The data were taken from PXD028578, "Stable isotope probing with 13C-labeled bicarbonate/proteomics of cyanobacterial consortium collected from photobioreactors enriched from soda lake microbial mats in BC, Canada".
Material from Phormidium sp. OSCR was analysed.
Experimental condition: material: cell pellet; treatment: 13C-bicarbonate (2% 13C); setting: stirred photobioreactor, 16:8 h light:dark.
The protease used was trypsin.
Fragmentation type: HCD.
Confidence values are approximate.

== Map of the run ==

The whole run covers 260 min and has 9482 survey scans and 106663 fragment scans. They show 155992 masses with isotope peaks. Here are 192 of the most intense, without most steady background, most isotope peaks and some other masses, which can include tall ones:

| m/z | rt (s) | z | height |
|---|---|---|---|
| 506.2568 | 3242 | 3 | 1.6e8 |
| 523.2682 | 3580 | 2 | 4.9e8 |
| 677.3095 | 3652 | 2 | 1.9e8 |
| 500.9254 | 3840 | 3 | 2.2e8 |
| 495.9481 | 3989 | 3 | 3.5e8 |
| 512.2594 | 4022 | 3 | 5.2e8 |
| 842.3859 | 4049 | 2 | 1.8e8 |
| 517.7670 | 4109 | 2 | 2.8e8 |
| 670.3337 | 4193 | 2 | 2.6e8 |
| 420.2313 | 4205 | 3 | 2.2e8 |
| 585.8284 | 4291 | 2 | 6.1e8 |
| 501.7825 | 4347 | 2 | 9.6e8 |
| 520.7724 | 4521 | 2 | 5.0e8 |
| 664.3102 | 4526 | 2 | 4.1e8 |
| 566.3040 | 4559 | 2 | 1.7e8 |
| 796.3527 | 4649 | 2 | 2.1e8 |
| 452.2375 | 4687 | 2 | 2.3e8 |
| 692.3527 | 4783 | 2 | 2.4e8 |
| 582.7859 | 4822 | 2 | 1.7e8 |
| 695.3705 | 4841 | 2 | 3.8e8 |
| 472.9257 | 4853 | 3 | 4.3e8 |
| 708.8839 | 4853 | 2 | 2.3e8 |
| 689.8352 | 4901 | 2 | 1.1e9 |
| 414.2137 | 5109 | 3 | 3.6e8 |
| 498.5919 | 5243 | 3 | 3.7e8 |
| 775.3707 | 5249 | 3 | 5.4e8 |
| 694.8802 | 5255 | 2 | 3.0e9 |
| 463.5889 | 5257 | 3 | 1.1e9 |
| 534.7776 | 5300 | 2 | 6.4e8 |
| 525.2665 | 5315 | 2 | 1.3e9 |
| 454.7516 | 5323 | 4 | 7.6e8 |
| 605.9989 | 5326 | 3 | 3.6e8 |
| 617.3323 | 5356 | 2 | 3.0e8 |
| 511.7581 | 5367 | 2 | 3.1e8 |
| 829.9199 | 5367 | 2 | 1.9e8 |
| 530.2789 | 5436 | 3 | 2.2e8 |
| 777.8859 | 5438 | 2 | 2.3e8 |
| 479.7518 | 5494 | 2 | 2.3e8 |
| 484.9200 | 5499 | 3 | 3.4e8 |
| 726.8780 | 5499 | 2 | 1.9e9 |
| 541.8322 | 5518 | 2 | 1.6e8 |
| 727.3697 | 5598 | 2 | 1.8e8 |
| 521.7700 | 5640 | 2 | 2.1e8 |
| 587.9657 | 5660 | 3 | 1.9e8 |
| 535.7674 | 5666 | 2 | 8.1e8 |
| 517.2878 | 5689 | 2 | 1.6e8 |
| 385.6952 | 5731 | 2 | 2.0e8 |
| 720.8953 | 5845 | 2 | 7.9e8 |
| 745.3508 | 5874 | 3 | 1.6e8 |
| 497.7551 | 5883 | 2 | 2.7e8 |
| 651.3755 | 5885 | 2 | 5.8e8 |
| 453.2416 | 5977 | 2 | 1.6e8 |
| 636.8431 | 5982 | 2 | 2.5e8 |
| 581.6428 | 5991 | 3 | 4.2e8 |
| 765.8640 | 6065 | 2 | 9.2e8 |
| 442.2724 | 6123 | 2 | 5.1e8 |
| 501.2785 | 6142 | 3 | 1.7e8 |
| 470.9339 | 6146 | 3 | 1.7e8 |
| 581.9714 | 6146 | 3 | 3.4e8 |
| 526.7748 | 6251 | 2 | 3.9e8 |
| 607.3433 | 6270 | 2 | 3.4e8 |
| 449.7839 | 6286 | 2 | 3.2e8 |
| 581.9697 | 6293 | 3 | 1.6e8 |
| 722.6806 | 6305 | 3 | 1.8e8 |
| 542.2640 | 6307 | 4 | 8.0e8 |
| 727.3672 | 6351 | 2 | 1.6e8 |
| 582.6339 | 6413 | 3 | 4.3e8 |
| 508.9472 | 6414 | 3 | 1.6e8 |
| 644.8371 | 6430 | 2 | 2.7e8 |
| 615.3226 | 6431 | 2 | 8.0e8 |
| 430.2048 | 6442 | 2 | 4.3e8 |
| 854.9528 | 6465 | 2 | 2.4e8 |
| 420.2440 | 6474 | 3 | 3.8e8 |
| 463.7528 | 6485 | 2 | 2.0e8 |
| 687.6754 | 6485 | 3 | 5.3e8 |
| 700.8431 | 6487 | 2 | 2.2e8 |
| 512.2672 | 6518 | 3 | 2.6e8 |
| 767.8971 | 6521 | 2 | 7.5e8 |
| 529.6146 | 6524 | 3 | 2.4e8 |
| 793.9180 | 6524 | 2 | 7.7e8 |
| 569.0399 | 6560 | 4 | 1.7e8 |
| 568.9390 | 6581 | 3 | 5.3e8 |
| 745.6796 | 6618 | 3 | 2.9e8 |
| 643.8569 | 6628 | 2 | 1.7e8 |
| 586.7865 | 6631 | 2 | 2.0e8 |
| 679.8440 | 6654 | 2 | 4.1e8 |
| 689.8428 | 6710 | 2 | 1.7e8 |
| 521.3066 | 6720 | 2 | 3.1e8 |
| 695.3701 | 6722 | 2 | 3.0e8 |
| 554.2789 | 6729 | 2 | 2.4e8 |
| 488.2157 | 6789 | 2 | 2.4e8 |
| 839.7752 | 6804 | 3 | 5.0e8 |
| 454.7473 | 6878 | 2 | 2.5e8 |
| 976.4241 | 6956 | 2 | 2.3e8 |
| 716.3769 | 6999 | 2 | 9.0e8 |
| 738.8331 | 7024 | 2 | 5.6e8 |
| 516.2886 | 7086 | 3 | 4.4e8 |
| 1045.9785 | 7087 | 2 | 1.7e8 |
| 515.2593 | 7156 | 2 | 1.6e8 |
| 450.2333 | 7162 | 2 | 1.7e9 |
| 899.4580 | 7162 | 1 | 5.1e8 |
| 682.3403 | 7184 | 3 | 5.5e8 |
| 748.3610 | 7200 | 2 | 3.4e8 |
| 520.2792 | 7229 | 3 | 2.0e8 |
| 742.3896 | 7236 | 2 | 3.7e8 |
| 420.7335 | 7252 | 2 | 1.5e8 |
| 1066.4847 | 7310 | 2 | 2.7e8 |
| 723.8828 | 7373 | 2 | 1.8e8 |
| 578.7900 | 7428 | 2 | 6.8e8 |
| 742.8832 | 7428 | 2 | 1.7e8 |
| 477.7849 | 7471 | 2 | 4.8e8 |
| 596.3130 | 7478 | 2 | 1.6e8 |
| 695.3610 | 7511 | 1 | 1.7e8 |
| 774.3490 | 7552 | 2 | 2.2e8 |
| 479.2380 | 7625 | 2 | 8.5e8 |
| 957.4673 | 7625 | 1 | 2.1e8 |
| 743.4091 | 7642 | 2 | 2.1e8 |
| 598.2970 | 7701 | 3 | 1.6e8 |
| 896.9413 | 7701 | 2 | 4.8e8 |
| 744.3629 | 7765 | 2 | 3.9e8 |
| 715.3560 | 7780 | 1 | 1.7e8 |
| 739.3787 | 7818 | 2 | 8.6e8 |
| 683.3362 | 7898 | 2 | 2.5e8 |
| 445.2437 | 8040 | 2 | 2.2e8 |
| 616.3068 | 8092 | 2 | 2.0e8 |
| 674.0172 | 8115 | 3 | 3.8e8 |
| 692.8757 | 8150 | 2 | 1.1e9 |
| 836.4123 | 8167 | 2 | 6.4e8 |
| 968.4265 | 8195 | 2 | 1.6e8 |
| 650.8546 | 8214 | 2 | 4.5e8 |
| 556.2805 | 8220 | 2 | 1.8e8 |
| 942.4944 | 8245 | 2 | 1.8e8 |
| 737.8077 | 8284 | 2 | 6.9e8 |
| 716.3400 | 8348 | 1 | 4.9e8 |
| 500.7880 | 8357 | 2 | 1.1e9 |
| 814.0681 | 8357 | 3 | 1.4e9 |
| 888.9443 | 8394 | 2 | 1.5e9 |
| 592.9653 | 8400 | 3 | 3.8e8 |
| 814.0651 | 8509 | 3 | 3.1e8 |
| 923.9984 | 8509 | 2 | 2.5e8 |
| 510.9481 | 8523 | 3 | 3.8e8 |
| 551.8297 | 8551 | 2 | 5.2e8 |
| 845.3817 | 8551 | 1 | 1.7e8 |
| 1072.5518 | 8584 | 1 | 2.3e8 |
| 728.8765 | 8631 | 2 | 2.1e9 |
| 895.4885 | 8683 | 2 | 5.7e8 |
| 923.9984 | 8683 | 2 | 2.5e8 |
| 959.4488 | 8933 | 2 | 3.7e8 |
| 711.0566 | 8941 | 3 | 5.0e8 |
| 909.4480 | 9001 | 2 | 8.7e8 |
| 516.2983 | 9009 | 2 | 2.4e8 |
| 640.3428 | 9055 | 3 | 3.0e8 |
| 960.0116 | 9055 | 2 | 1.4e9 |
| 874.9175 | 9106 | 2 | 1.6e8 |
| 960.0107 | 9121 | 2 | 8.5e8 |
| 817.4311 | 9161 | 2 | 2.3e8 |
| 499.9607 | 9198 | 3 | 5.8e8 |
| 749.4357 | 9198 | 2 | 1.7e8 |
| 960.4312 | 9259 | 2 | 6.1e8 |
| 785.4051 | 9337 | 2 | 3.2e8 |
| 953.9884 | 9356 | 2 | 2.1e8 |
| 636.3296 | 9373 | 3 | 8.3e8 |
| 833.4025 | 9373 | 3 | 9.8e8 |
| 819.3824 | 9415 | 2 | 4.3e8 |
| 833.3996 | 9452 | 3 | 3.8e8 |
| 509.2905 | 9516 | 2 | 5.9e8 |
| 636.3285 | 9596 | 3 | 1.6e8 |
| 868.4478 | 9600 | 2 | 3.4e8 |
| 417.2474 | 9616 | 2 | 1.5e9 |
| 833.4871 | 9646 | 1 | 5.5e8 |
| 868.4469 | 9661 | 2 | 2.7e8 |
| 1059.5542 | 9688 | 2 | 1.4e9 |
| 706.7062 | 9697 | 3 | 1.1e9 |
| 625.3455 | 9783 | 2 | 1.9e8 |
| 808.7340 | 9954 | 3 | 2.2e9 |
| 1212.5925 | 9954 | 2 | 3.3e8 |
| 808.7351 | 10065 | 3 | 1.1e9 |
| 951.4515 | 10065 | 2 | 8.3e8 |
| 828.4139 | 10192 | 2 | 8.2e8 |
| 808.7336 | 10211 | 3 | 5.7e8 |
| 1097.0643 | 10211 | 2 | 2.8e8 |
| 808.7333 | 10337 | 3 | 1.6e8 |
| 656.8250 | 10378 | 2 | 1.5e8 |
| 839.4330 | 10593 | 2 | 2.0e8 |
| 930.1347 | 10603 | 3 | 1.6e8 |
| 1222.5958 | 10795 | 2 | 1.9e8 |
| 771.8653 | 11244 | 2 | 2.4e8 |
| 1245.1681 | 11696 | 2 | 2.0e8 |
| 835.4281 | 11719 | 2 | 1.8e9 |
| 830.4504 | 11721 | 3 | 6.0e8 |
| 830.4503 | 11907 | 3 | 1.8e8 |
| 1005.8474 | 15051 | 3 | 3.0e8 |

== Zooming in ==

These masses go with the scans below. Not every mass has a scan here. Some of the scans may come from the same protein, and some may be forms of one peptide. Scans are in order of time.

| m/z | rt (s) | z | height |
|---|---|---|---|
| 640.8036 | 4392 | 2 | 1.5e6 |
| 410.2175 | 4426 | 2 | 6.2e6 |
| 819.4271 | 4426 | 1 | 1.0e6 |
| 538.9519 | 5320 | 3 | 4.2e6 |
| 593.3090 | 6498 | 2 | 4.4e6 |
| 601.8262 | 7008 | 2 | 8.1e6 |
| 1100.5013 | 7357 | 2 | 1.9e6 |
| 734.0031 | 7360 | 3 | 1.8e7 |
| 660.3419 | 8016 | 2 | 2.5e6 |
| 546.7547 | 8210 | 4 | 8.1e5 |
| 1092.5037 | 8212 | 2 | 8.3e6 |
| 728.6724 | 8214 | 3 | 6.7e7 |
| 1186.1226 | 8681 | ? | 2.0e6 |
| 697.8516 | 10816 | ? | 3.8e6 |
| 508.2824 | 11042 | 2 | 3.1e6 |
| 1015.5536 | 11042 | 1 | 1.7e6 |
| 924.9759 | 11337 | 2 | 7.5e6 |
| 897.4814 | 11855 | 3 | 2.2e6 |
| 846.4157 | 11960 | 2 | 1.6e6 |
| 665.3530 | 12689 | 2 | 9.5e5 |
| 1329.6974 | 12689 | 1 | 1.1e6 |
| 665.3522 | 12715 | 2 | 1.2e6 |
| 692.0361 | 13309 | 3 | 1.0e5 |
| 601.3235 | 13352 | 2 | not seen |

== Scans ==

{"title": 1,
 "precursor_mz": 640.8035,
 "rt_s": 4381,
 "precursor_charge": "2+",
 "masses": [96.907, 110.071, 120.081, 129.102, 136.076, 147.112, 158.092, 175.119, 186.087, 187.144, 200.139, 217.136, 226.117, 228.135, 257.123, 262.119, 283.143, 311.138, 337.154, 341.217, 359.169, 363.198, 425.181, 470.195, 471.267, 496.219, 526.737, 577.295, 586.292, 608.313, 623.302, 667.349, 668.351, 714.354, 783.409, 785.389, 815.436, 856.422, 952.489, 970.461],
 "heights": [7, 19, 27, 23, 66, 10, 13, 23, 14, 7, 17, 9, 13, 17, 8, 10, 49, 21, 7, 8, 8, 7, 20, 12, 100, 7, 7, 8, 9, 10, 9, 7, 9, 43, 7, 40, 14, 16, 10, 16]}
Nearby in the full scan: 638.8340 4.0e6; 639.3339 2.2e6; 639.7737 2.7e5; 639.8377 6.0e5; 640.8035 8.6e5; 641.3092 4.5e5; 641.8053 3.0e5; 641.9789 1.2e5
Proposed peptide: YFNAAGADPQAR, confident
Interpreted peaks: y1 = 175.12, y4 = 471.27, y5 = 586.29, y7 = 714.35, y8 = 785.39, y9 = 856.42, y10 = 970.46, b2 = 311.14, b3 = 425.18, b4 = 496.22, y1-NH3 = 158.09, a2 = 283.14, internal NA = 186.09, internal PQ = 226.12, internal NAA = 257.12, internal FN = 262.12, imm(F) = 120.08, imm(Y) = 136.08

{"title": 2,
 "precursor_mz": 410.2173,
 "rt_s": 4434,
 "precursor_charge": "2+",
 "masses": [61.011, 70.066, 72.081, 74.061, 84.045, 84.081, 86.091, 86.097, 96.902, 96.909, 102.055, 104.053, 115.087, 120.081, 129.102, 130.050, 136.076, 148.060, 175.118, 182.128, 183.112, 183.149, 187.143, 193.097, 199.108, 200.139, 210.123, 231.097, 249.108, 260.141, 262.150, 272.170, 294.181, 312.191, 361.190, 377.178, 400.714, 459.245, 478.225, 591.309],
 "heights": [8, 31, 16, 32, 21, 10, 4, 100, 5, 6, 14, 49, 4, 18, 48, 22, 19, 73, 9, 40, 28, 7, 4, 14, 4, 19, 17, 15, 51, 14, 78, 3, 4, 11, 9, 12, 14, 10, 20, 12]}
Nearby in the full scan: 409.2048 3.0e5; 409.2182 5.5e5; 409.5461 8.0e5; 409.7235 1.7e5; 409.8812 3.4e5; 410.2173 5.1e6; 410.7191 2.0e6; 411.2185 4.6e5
Proposed peptide: MKTPLTE, fairly confident
Interpreted peaks: y1 = 148.06, y2 = 249.11, y4 = 459.25, b2 = 260.14, b3 = 361.19, y1-H2O = 130.05, y2-H2O = 231.10, internal TP = 199.11, internal TPL-H2O = 294.18, internal TPL = 312.19, imm(P) = 70.07, imm(T) = 74.06, imm(E-H2O) = 84.05, imm(K-NH3) = 84.08, imm(L/I) = 86.10, imm(E) = 102.06, imm(M) = 104.05

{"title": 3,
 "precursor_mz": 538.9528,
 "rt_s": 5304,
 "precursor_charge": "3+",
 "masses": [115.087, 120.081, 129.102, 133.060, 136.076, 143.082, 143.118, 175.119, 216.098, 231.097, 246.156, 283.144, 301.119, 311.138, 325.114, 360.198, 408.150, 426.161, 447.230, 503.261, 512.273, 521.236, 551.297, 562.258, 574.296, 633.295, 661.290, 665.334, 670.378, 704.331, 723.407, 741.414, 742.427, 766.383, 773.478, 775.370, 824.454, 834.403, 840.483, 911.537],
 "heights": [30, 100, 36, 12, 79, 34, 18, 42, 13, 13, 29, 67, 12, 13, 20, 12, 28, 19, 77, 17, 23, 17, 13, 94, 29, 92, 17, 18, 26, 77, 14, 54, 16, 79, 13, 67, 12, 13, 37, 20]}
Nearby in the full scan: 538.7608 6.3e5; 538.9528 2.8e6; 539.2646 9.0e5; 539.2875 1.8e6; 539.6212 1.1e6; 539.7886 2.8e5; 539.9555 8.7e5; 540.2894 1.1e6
Proposed peptide: KTPLTEAVAAADSQGR, confident
Interpreted peaks: y1 = 175.12, y3 = 360.20, y4 = 447.23, y5 = 562.26, y6 = 633.30, y7 = 704.33, y8 = 775.37, b6 = 670.38, b7 = 741.41, b8 = 840.48, b7-H2O = 723.41, internal AA-CO = 115.09, internal AA = 143.08, internal SQ = 216.10, internal TE = 231.10, internal PLTEA = 512.27

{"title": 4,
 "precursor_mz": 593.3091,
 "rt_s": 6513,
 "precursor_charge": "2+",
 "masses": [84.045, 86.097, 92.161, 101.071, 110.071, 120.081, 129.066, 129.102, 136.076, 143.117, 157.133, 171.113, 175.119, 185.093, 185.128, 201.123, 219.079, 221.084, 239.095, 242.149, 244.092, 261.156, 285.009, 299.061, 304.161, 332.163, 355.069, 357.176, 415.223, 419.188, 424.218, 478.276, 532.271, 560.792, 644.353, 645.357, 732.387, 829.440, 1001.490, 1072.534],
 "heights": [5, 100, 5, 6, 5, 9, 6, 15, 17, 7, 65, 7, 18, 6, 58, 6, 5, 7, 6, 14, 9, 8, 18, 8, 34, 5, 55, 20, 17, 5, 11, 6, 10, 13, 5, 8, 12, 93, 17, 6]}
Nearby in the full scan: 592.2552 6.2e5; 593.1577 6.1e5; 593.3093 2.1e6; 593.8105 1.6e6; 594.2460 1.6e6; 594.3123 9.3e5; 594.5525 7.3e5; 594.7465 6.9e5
Proposed peptide: LAGDPSILDER, confident
Interpreted peaks: y1 = 175.12, y2 = 304.16, y3 = 419.19, y4 = 532.27, y5 = 645.36, y6 = 732.39, y7 = 829.44, y7^2 = 415.22, y9 = 1001.49, y10 = 1072.53, b2 = 185.13, b3 = 242.15, b4 = 357.18, a2 = 157.13, internal AG-CO = 101.07, internal AG = 129.07, internal PS = 185.09, internal SI = 201.12, internal AGD = 244.09, imm(E-H2O) = 84.05, imm(L/I) = 86.10

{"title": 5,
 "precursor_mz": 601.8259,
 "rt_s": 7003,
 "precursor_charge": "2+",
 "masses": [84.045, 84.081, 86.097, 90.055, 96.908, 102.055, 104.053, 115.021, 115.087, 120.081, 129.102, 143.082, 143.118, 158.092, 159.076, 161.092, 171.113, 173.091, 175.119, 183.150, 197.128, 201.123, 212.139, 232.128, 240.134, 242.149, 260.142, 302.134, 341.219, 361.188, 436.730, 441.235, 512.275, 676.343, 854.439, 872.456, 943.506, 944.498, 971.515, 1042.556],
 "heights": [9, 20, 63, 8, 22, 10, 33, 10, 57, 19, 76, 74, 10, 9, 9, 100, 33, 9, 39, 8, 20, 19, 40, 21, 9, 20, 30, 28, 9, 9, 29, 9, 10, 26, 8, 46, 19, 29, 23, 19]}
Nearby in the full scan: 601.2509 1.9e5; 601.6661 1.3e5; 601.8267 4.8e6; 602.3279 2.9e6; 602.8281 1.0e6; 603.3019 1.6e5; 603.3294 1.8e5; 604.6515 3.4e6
Proposed peptide: MKTPLTEAVAAA, confident
Interpreted peaks: y1 = 90.06, y2 = 161.09, y3 = 232.13, y10 = 943.51, b2 = 260.14, b3 = 361.19, b8 = 872.46, b8^2 = 436.73, b9 = 971.52, b10 = 1042.56, y2-H2O = 143.08, b8-H2O = 854.44, internal AVA = 242.15, internal TEA = 302.13, internal PLTE = 441.24, imm(E-H2O) = 84.05, imm(K-NH3) = 84.08, imm(L/I) = 86.10, imm(E) = 102.06, imm(M) = 104.05

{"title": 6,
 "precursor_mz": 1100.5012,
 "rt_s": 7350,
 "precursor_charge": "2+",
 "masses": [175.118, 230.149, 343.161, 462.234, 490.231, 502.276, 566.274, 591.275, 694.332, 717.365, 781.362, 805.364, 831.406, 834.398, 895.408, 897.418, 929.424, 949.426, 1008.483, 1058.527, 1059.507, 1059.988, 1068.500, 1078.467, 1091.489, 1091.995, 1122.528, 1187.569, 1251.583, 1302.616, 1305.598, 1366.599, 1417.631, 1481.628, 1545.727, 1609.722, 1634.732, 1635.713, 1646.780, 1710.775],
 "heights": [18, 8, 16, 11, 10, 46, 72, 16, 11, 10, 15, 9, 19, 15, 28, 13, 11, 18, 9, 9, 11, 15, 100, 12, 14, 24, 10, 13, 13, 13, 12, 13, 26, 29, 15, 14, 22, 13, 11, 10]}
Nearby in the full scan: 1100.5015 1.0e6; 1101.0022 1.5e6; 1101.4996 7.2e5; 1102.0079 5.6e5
Proposed peptide: GGLDFTKDDENINSQPFM[Oxidation]R, confident
Interpreted peaks: y1 = 175.12, y4 = 566.27, y5 = 694.33, y6 = 781.36, y7 = 895.41, y8 = 1008.48, y9 = 1122.53, y10 = 1251.58, y11 = 1366.60, y12 = 1481.63, y13 = 1609.72, y13^2 = 805.36, y14 = 1710.78, y15^2 = 929.42, b4 = 343.16, b5 = 490.23, b6 = 591.28, b8 = 834.40, b9 = 949.43, b10 = 1078.47, b12 = 1305.60, b15 = 1634.73, y4-CH4SO = 502.28, y6-CH4SO = 717.37, y7-CH4SO = 831.41, y12-CH4SO = 1417.63, y13-CH4SO = 1545.73, y14-CH4SO = 1646.78, a5 = 462.23, p-CH4SO^2 = 1068.50, p-H2O^2 = 1091.49, p-NH3^2 = 1092.00, internal TK = 230.15

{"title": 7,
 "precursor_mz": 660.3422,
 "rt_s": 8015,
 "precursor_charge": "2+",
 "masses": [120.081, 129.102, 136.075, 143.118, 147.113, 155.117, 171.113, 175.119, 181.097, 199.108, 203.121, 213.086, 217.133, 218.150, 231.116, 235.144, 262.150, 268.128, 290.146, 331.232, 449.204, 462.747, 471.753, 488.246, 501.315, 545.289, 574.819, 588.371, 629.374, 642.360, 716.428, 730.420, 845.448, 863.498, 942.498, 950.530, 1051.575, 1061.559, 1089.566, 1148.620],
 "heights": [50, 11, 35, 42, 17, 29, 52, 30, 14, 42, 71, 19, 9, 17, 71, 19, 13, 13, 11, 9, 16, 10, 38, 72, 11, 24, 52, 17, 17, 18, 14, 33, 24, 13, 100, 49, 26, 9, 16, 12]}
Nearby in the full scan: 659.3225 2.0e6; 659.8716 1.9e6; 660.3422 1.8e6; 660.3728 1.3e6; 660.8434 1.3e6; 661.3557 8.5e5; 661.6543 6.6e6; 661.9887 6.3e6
Proposed peptide: VMFPDTGAAALAR, confident
Interpreted peaks: y1 = 175.12, y5 = 501.32, y7 = 629.37, y8 = 730.42, y9 = 845.45, y10 = 942.50, y10^2 = 471.75, y11 = 1089.57, y11^2 = 545.29, b2 = 231.12, y10-H2O^2 = 462.75, a2 = 203.12, internal PD = 213.09, imm(F) = 120.08
Probable second peptide in the scan: GIPTSFQASVLAK/2 at m/z 659.87, with y1 = 147.11, b2 = 171.11, y2 = 218.15, y3 = 331.23, y6 = 588.37, y7 = 716.43, y8 = 863.50, y9 = 950.53, y10 = 1051.58

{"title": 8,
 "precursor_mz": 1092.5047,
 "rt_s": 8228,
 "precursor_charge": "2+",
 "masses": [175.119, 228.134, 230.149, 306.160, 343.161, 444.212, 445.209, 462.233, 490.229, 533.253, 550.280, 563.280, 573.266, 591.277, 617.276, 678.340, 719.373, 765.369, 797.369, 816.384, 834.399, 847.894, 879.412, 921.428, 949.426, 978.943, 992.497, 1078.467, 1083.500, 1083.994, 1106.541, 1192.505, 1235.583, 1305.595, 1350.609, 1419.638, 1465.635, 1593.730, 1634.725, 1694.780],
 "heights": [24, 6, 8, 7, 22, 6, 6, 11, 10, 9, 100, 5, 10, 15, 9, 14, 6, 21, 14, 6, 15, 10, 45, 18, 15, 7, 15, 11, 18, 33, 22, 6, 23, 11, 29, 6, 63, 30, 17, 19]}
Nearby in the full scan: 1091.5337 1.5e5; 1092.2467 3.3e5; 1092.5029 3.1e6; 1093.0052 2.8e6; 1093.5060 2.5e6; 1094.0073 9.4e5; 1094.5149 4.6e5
Compared with scan 6, the neutral mass is about 15.99 Da lighter. The peaks in common include scan 6's b5, b6, b8, b9, b10, b12, b15 and y1. Moved by the same mass: scan 6's y4 to 550.28, y5 to 678.34, y6 to 765.37, y7 to 879.41, y8 to 992.50.
Proposed peptide: GGLDFTKDDENINSQPFMR, confident
Interpreted peaks: y1 = 175.12, y2 = 306.16, y4 = 550.28, y5 = 678.34, y6 = 765.37, y7 = 879.41, y8 = 992.50, y9 = 1106.54, y10 = 1235.58, y11 = 1350.61, y12 = 1465.64, y13 = 1593.73, y13^2 = 797.37, y14 = 1694.78, y14^2 = 847.89, y15^2 = 921.43, y16^2 = 978.94, b3 = 228.13, b4 = 343.16, b5 = 490.23, b6 = 591.28, b7 = 719.37, b8 = 834.40, b9 = 949.43, b10 = 1078.47, b11 = 1192.51, b12 = 1305.60, b13 = 1419.64, b15 = 1634.73, y4-NH3 = 533.25, b6-H2O = 573.27, b8-H2O = 816.38, a5 = 462.23, a6 = 563.28, p-H2O^2 = 1083.50, p-NH3^2 = 1083.99, internal TK = 230.15

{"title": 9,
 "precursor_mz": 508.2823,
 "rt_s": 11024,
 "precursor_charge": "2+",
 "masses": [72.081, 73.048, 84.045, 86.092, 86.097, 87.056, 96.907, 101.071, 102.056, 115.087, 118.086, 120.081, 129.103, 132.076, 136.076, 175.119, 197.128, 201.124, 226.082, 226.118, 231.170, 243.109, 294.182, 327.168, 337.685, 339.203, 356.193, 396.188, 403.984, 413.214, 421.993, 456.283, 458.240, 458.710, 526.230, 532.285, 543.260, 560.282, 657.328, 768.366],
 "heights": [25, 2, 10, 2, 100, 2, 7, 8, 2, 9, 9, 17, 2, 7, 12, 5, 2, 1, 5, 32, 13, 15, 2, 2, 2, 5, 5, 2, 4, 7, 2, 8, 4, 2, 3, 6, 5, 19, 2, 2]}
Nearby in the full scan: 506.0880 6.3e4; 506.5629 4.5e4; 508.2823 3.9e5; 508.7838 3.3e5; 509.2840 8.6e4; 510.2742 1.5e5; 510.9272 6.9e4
Proposed peptide: NQLGFPQIV, confident
Interpreted peaks: y1 = 118.09, y2 = 231.17, y4 = 456.28, b2 = 243.11, b3 = 356.19, b4 = 413.21, b5 = 560.28, b2-NH3 = 226.08, b4-NH3 = 396.19, b5-NH3 = 543.26, b7-NH3 = 768.37, a1 = 87.06, a5 = 532.29, internal PQ = 226.12, internal PQI = 339.20, imm(V) = 72.08, imm(Q-NH3) = 84.05, imm(L/I) = 86.10, imm(Q) = 101.07, imm(F) = 120.08

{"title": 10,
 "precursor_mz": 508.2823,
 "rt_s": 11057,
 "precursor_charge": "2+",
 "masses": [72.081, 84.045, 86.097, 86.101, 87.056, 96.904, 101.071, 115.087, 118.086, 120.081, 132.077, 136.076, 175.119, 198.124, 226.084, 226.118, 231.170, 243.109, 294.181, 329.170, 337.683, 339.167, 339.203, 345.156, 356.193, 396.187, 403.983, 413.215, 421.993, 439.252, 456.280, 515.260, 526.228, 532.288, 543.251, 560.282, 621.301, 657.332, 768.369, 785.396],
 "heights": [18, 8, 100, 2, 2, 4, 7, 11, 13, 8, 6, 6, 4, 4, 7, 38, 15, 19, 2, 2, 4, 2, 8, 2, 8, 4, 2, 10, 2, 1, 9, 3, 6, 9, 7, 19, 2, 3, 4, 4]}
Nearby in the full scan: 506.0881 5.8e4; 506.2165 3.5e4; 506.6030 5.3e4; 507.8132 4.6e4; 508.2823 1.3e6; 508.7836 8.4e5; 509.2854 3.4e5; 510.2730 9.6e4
The same precursor as scan 9. Recurring here: scan 9's b2, b3, b4, b5, y1, y2 and y4.
Proposed peptide: NQLGFPQIV, confident
Interpreted peaks: y1 = 118.09, y2 = 231.17, y4 = 456.28, b2 = 243.11, b3 = 356.19, b4 = 413.22, b5 = 560.28, b6 = 657.33, b7 = 785.40, y4-NH3 = 439.25, b2-NH3 = 226.08, b3-NH3 = 339.17, b4-NH3 = 396.19, b5-NH3 = 543.25, b7-NH3 = 768.37, a1 = 87.06, a5 = 532.29, internal PQ-CO = 198.12, internal PQ = 226.12, internal PQI = 339.20, imm(V) = 72.08, imm(Q-NH3) = 84.05, imm(L/I) = 86.10, imm(Q) = 101.07, imm(F) = 120.08

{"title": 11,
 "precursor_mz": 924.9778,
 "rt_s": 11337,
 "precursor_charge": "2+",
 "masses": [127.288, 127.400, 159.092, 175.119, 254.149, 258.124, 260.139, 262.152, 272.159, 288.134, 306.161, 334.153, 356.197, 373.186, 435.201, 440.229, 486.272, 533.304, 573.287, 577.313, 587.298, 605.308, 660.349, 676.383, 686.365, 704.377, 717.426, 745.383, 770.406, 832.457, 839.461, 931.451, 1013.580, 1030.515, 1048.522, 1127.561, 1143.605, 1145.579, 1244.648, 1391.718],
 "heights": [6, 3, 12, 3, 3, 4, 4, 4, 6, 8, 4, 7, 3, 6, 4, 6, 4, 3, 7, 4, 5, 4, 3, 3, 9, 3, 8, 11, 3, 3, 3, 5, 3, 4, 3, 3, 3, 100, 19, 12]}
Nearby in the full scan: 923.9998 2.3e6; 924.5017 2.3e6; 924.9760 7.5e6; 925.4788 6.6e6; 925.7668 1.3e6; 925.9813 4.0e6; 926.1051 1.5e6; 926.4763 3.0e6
Proposed peptide: GLTWFVPSEDQTLISR, confident
Interpreted peaks: y1 = 175.12, y2 = 262.15, y6 = 717.43, y7 = 832.46, y9 = 1048.52, y10 = 1145.58, y11 = 1244.65, y12 = 1391.72, b3 = 272.16, b5 = 605.31, b6 = 704.38, y9-H2O = 1030.52, y10-H2O = 1127.56, b3-H2O = 254.15, b4-H2O = 440.23, b5-H2O = 587.30, b6-H2O = 686.37, a5 = 577.31, a6 = 676.38, internal TW-CO = 260.14, internal TW = 288.13, internal WF-CO = 306.16, internal WF = 334.15, internal TWF = 435.20, imm(W) = 159.09

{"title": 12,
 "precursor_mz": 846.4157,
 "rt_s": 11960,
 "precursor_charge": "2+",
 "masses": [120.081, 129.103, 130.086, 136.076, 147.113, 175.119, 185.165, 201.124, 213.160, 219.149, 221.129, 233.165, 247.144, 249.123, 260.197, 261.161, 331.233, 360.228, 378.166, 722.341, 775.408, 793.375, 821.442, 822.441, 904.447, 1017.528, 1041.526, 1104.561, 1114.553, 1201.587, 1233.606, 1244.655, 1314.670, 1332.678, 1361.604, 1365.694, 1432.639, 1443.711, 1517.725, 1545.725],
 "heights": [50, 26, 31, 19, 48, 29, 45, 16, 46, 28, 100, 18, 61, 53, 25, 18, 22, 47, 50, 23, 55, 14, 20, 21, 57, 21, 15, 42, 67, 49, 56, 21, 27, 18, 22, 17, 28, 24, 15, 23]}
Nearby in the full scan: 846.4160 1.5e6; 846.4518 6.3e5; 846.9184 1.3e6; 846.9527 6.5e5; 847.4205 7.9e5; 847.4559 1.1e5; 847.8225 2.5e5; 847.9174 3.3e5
Proposed peptide: not identified

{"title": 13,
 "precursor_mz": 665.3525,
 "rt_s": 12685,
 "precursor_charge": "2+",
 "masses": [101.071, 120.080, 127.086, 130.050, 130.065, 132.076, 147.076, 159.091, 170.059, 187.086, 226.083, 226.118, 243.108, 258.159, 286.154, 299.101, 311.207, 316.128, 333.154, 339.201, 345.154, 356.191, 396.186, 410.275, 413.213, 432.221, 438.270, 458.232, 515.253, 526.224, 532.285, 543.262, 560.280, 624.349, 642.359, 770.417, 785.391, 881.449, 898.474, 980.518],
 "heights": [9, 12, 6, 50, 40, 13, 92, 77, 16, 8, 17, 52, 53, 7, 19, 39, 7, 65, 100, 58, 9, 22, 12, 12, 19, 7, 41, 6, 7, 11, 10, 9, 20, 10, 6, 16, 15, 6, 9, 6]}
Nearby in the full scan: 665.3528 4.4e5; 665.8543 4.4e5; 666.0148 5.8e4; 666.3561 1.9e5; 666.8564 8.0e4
Against scan 9, the neutral mass is about 314.14 Da heavier. Recurring here: scan 9's b2, b3, b4 and b5. Shifted by that mass: scan 9's y1 to 432.22 (y3 here), y4 to 770.42 (y6 here).
Proposed peptide: NQLGFPQIVWQ, confident
Interpreted peaks: y1 = 147.08, y2 = 333.15, y3 = 432.22, y6 = 770.42, b2 = 243.11, b3 = 356.19, b4 = 413.21, b5 = 560.28, b7 = 785.39, b8 = 898.47, y1-NH3 = 130.05, y2-NH3 = 316.13, b2-NH3 = 226.08, b4-NH3 = 396.19, b8-NH3 = 881.45, b9-NH3 = 980.52, a5 = 532.29, internal PQ = 226.12, internal VW-CO = 258.16, internal VW = 286.15, internal PQI = 339.20, internal PQIV = 438.27, internal PQIVW = 624.35, imm(Q) = 101.07, imm(F) = 120.08, imm(W) = 159.09

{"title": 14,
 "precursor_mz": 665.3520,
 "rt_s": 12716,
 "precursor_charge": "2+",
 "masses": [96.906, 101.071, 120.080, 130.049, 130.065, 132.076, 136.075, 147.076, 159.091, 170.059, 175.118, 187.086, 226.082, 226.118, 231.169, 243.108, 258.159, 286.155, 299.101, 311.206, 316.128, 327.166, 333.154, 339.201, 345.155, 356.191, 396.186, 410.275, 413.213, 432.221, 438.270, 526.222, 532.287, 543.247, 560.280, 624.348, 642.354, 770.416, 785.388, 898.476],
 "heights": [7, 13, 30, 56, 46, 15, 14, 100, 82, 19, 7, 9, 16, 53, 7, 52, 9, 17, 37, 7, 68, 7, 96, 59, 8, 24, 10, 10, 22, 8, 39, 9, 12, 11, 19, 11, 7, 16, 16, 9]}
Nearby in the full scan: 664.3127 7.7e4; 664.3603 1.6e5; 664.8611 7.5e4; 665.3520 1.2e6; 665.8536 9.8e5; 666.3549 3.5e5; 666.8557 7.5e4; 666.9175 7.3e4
The same precursor as scan 13. Recurring here: that scan's b4, b5, b7, b8, y1, y2, y3 and y6.
Proposed peptide: NQLGFPQIVWQ, confident
Interpreted peaks: y1 = 147.08, y2 = 333.15, y3 = 432.22, y6 = 770.42, b2 = 243.11, b3 = 356.19, b4 = 413.21, b5 = 560.28, b7 = 785.39, b8 = 898.48, y1-NH3 = 130.05, y2-NH3 = 316.13, b2-NH3 = 226.08, b4-NH3 = 396.19, a5 = 532.29, internal PQ = 226.12, internal VW-CO = 258.16, internal VW = 286.16, internal PQI = 339.20, internal PQIV = 438.27, internal PQIVW = 624.35, imm(Q) = 101.07, imm(F) = 120.08, imm(W) = 159.09

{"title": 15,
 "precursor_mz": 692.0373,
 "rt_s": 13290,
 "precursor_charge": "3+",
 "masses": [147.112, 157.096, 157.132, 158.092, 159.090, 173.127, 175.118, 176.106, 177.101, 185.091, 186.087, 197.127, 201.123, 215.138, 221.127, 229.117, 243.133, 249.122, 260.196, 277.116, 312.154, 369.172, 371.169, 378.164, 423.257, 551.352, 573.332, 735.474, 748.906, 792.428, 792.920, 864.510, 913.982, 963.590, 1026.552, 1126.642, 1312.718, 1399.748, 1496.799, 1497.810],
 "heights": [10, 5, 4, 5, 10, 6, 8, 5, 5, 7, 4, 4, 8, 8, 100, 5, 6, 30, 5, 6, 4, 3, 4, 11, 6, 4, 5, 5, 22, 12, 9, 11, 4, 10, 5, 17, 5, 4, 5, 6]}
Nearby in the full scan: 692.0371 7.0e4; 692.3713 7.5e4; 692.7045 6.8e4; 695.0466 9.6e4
Proposed peptide: TFELSPSWYVEALKYIK, confident
Interpreted peaks: y1 = 147.11, y2 = 260.20, y3 = 423.26, y4 = 551.35, y6 = 735.47, y7 = 864.51, y8 = 963.59, y9 = 1126.64, y10 = 1312.72, y11 = 1399.75, y12 = 1496.80, y12^2 = 748.91, y13^2 = 792.43, b2 = 249.12, b3 = 378.16, a2 = 221.13, internal SP-CO = 157.10, internal LS-CO = 173.13, internal SP = 185.09, internal LS = 201.12, internal EL-CO = 215.14, internal VE = 229.12, internal EL = 243.13, internal FE = 277.12, internal PSW = 371.17, imm(W) = 159.09, y12 M+1 = 1497.81

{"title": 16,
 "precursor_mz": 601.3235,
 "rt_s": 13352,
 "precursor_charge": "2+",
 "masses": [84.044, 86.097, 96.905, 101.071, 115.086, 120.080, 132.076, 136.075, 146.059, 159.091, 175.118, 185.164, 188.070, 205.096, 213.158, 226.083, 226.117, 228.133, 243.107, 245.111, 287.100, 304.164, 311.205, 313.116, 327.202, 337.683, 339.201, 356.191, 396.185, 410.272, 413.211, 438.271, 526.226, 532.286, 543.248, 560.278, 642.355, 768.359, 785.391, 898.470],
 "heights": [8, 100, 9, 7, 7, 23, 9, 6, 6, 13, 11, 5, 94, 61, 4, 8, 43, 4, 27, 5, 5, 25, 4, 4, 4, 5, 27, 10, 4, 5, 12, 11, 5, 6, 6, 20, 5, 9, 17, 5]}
Relative to scan 14, this peptide measures about 128.06 Da lighter. The peaks in common include that scan's b2, b3, b4, b5, b7 and b8. Shifted by that mass: that scan's y2 to 205.10 (y1 here), y3 to 304.16 (y2 here), y6 to 642.36 (y5 here).
Proposed peptide: NQLGFPQIVW, confident
Interpreted peaks: y1 = 205.10, y2 = 304.16, y5 = 642.36, b2 = 243.11, b3 = 356.19, b4 = 413.21, b5 = 560.28, b7 = 785.39, b8 = 898.47, b2-NH3 = 226.08, b4-NH3 = 396.19, b5-NH3 = 543.25, b7-NH3 = 768.36, a5 = 532.29, internal IV-CO = 185.16, internal IV = 213.16, internal PQ = 226.12, internal PQI = 339.20, internal PQIV = 438.27, imm(Q-NH3) = 84.04, imm(L/I) = 86.10, imm(Q) = 101.07, imm(F) = 120.08, imm(W) = 159.09

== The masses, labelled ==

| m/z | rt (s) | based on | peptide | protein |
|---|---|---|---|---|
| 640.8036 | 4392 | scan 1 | YFNAAGADPQAR | - |
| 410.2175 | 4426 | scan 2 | MKTPLTE | Phycocyanin subunit alpha (A0A1U7JBA1) |
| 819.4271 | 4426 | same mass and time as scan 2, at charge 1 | MKTPLTE | Phycocyanin subunit alpha (A0A1U7JBA1) |
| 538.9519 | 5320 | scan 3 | KTPLTEAVAAADSQGR | Phycocyanin subunit alpha (A0A1U7JBA1) |
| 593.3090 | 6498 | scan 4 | LAGDPSILDER | - |
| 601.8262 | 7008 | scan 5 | MKTPLTEAVAAA | Phycocyanin subunit alpha (A0A1U7JBA1) |
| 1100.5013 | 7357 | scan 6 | GGLDFTKDDENINSQPFM[Oxidation]R | - |
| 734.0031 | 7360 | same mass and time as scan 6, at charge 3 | GGLDFTKDDENINSQPFM[Oxidation]R | - |
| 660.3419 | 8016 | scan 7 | VMFPDTGAAALAR | - |
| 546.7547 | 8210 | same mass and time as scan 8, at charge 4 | GGLDFTKDDENINSQPFMR | - |
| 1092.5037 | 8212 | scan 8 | GGLDFTKDDENINSQPFMR | - |
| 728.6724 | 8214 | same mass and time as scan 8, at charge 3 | GGLDFTKDDENINSQPFMR | - |
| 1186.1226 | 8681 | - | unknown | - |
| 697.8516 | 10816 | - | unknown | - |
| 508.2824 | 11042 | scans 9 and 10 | NQLGFPQIV | Phycobilisome rod-core linker polypeptide CpcG (A0A1U7J6Z9) |
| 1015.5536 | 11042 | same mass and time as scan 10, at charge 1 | NQLGFPQIV | Phycobilisome rod-core linker polypeptide CpcG (A0A1U7J6Z9) |
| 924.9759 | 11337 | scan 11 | GLTWFVPSEDQTLISR | - |
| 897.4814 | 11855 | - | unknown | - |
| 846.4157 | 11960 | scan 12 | unknown | - |
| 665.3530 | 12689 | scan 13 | NQLGFPQIVWQ | Phycobilisome rod-core linker polypeptide CpcG (A0A1U7J6Z9) |
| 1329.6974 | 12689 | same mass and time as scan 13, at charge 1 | NQLGFPQIVWQ | Phycobilisome rod-core linker polypeptide CpcG (A0A1U7J6Z9) |
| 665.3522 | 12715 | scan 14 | NQLGFPQIVWQ | Phycobilisome rod-core linker polypeptide CpcG (A0A1U7J6Z9) |
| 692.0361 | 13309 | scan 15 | TFELSPSWYVEALKYIK | a variant or close relative of Phycocyanin subunit alpha (A0A1U7JBA1) |
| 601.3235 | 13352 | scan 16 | NQLGFPQIVW | Phycobilisome rod-core linker polypeptide CpcG (A0A1U7J6Z9) |

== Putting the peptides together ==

- Scans 2, 3, 5 and 15: 4 peptides of Phycocyanin subunit alpha (NIES30_02965, A0A1U7JBA1, Phormidium tenue) or of its close relatives.
- Scans 9, 10, 13, 14 and 16: 3 peptides of Phycobilisome rod-core linker polypeptide CpcG (NIES30_09390, A0A1U7J6Z9, Phormidium tenue). These scans cover residues 187-197 of its 253 residues.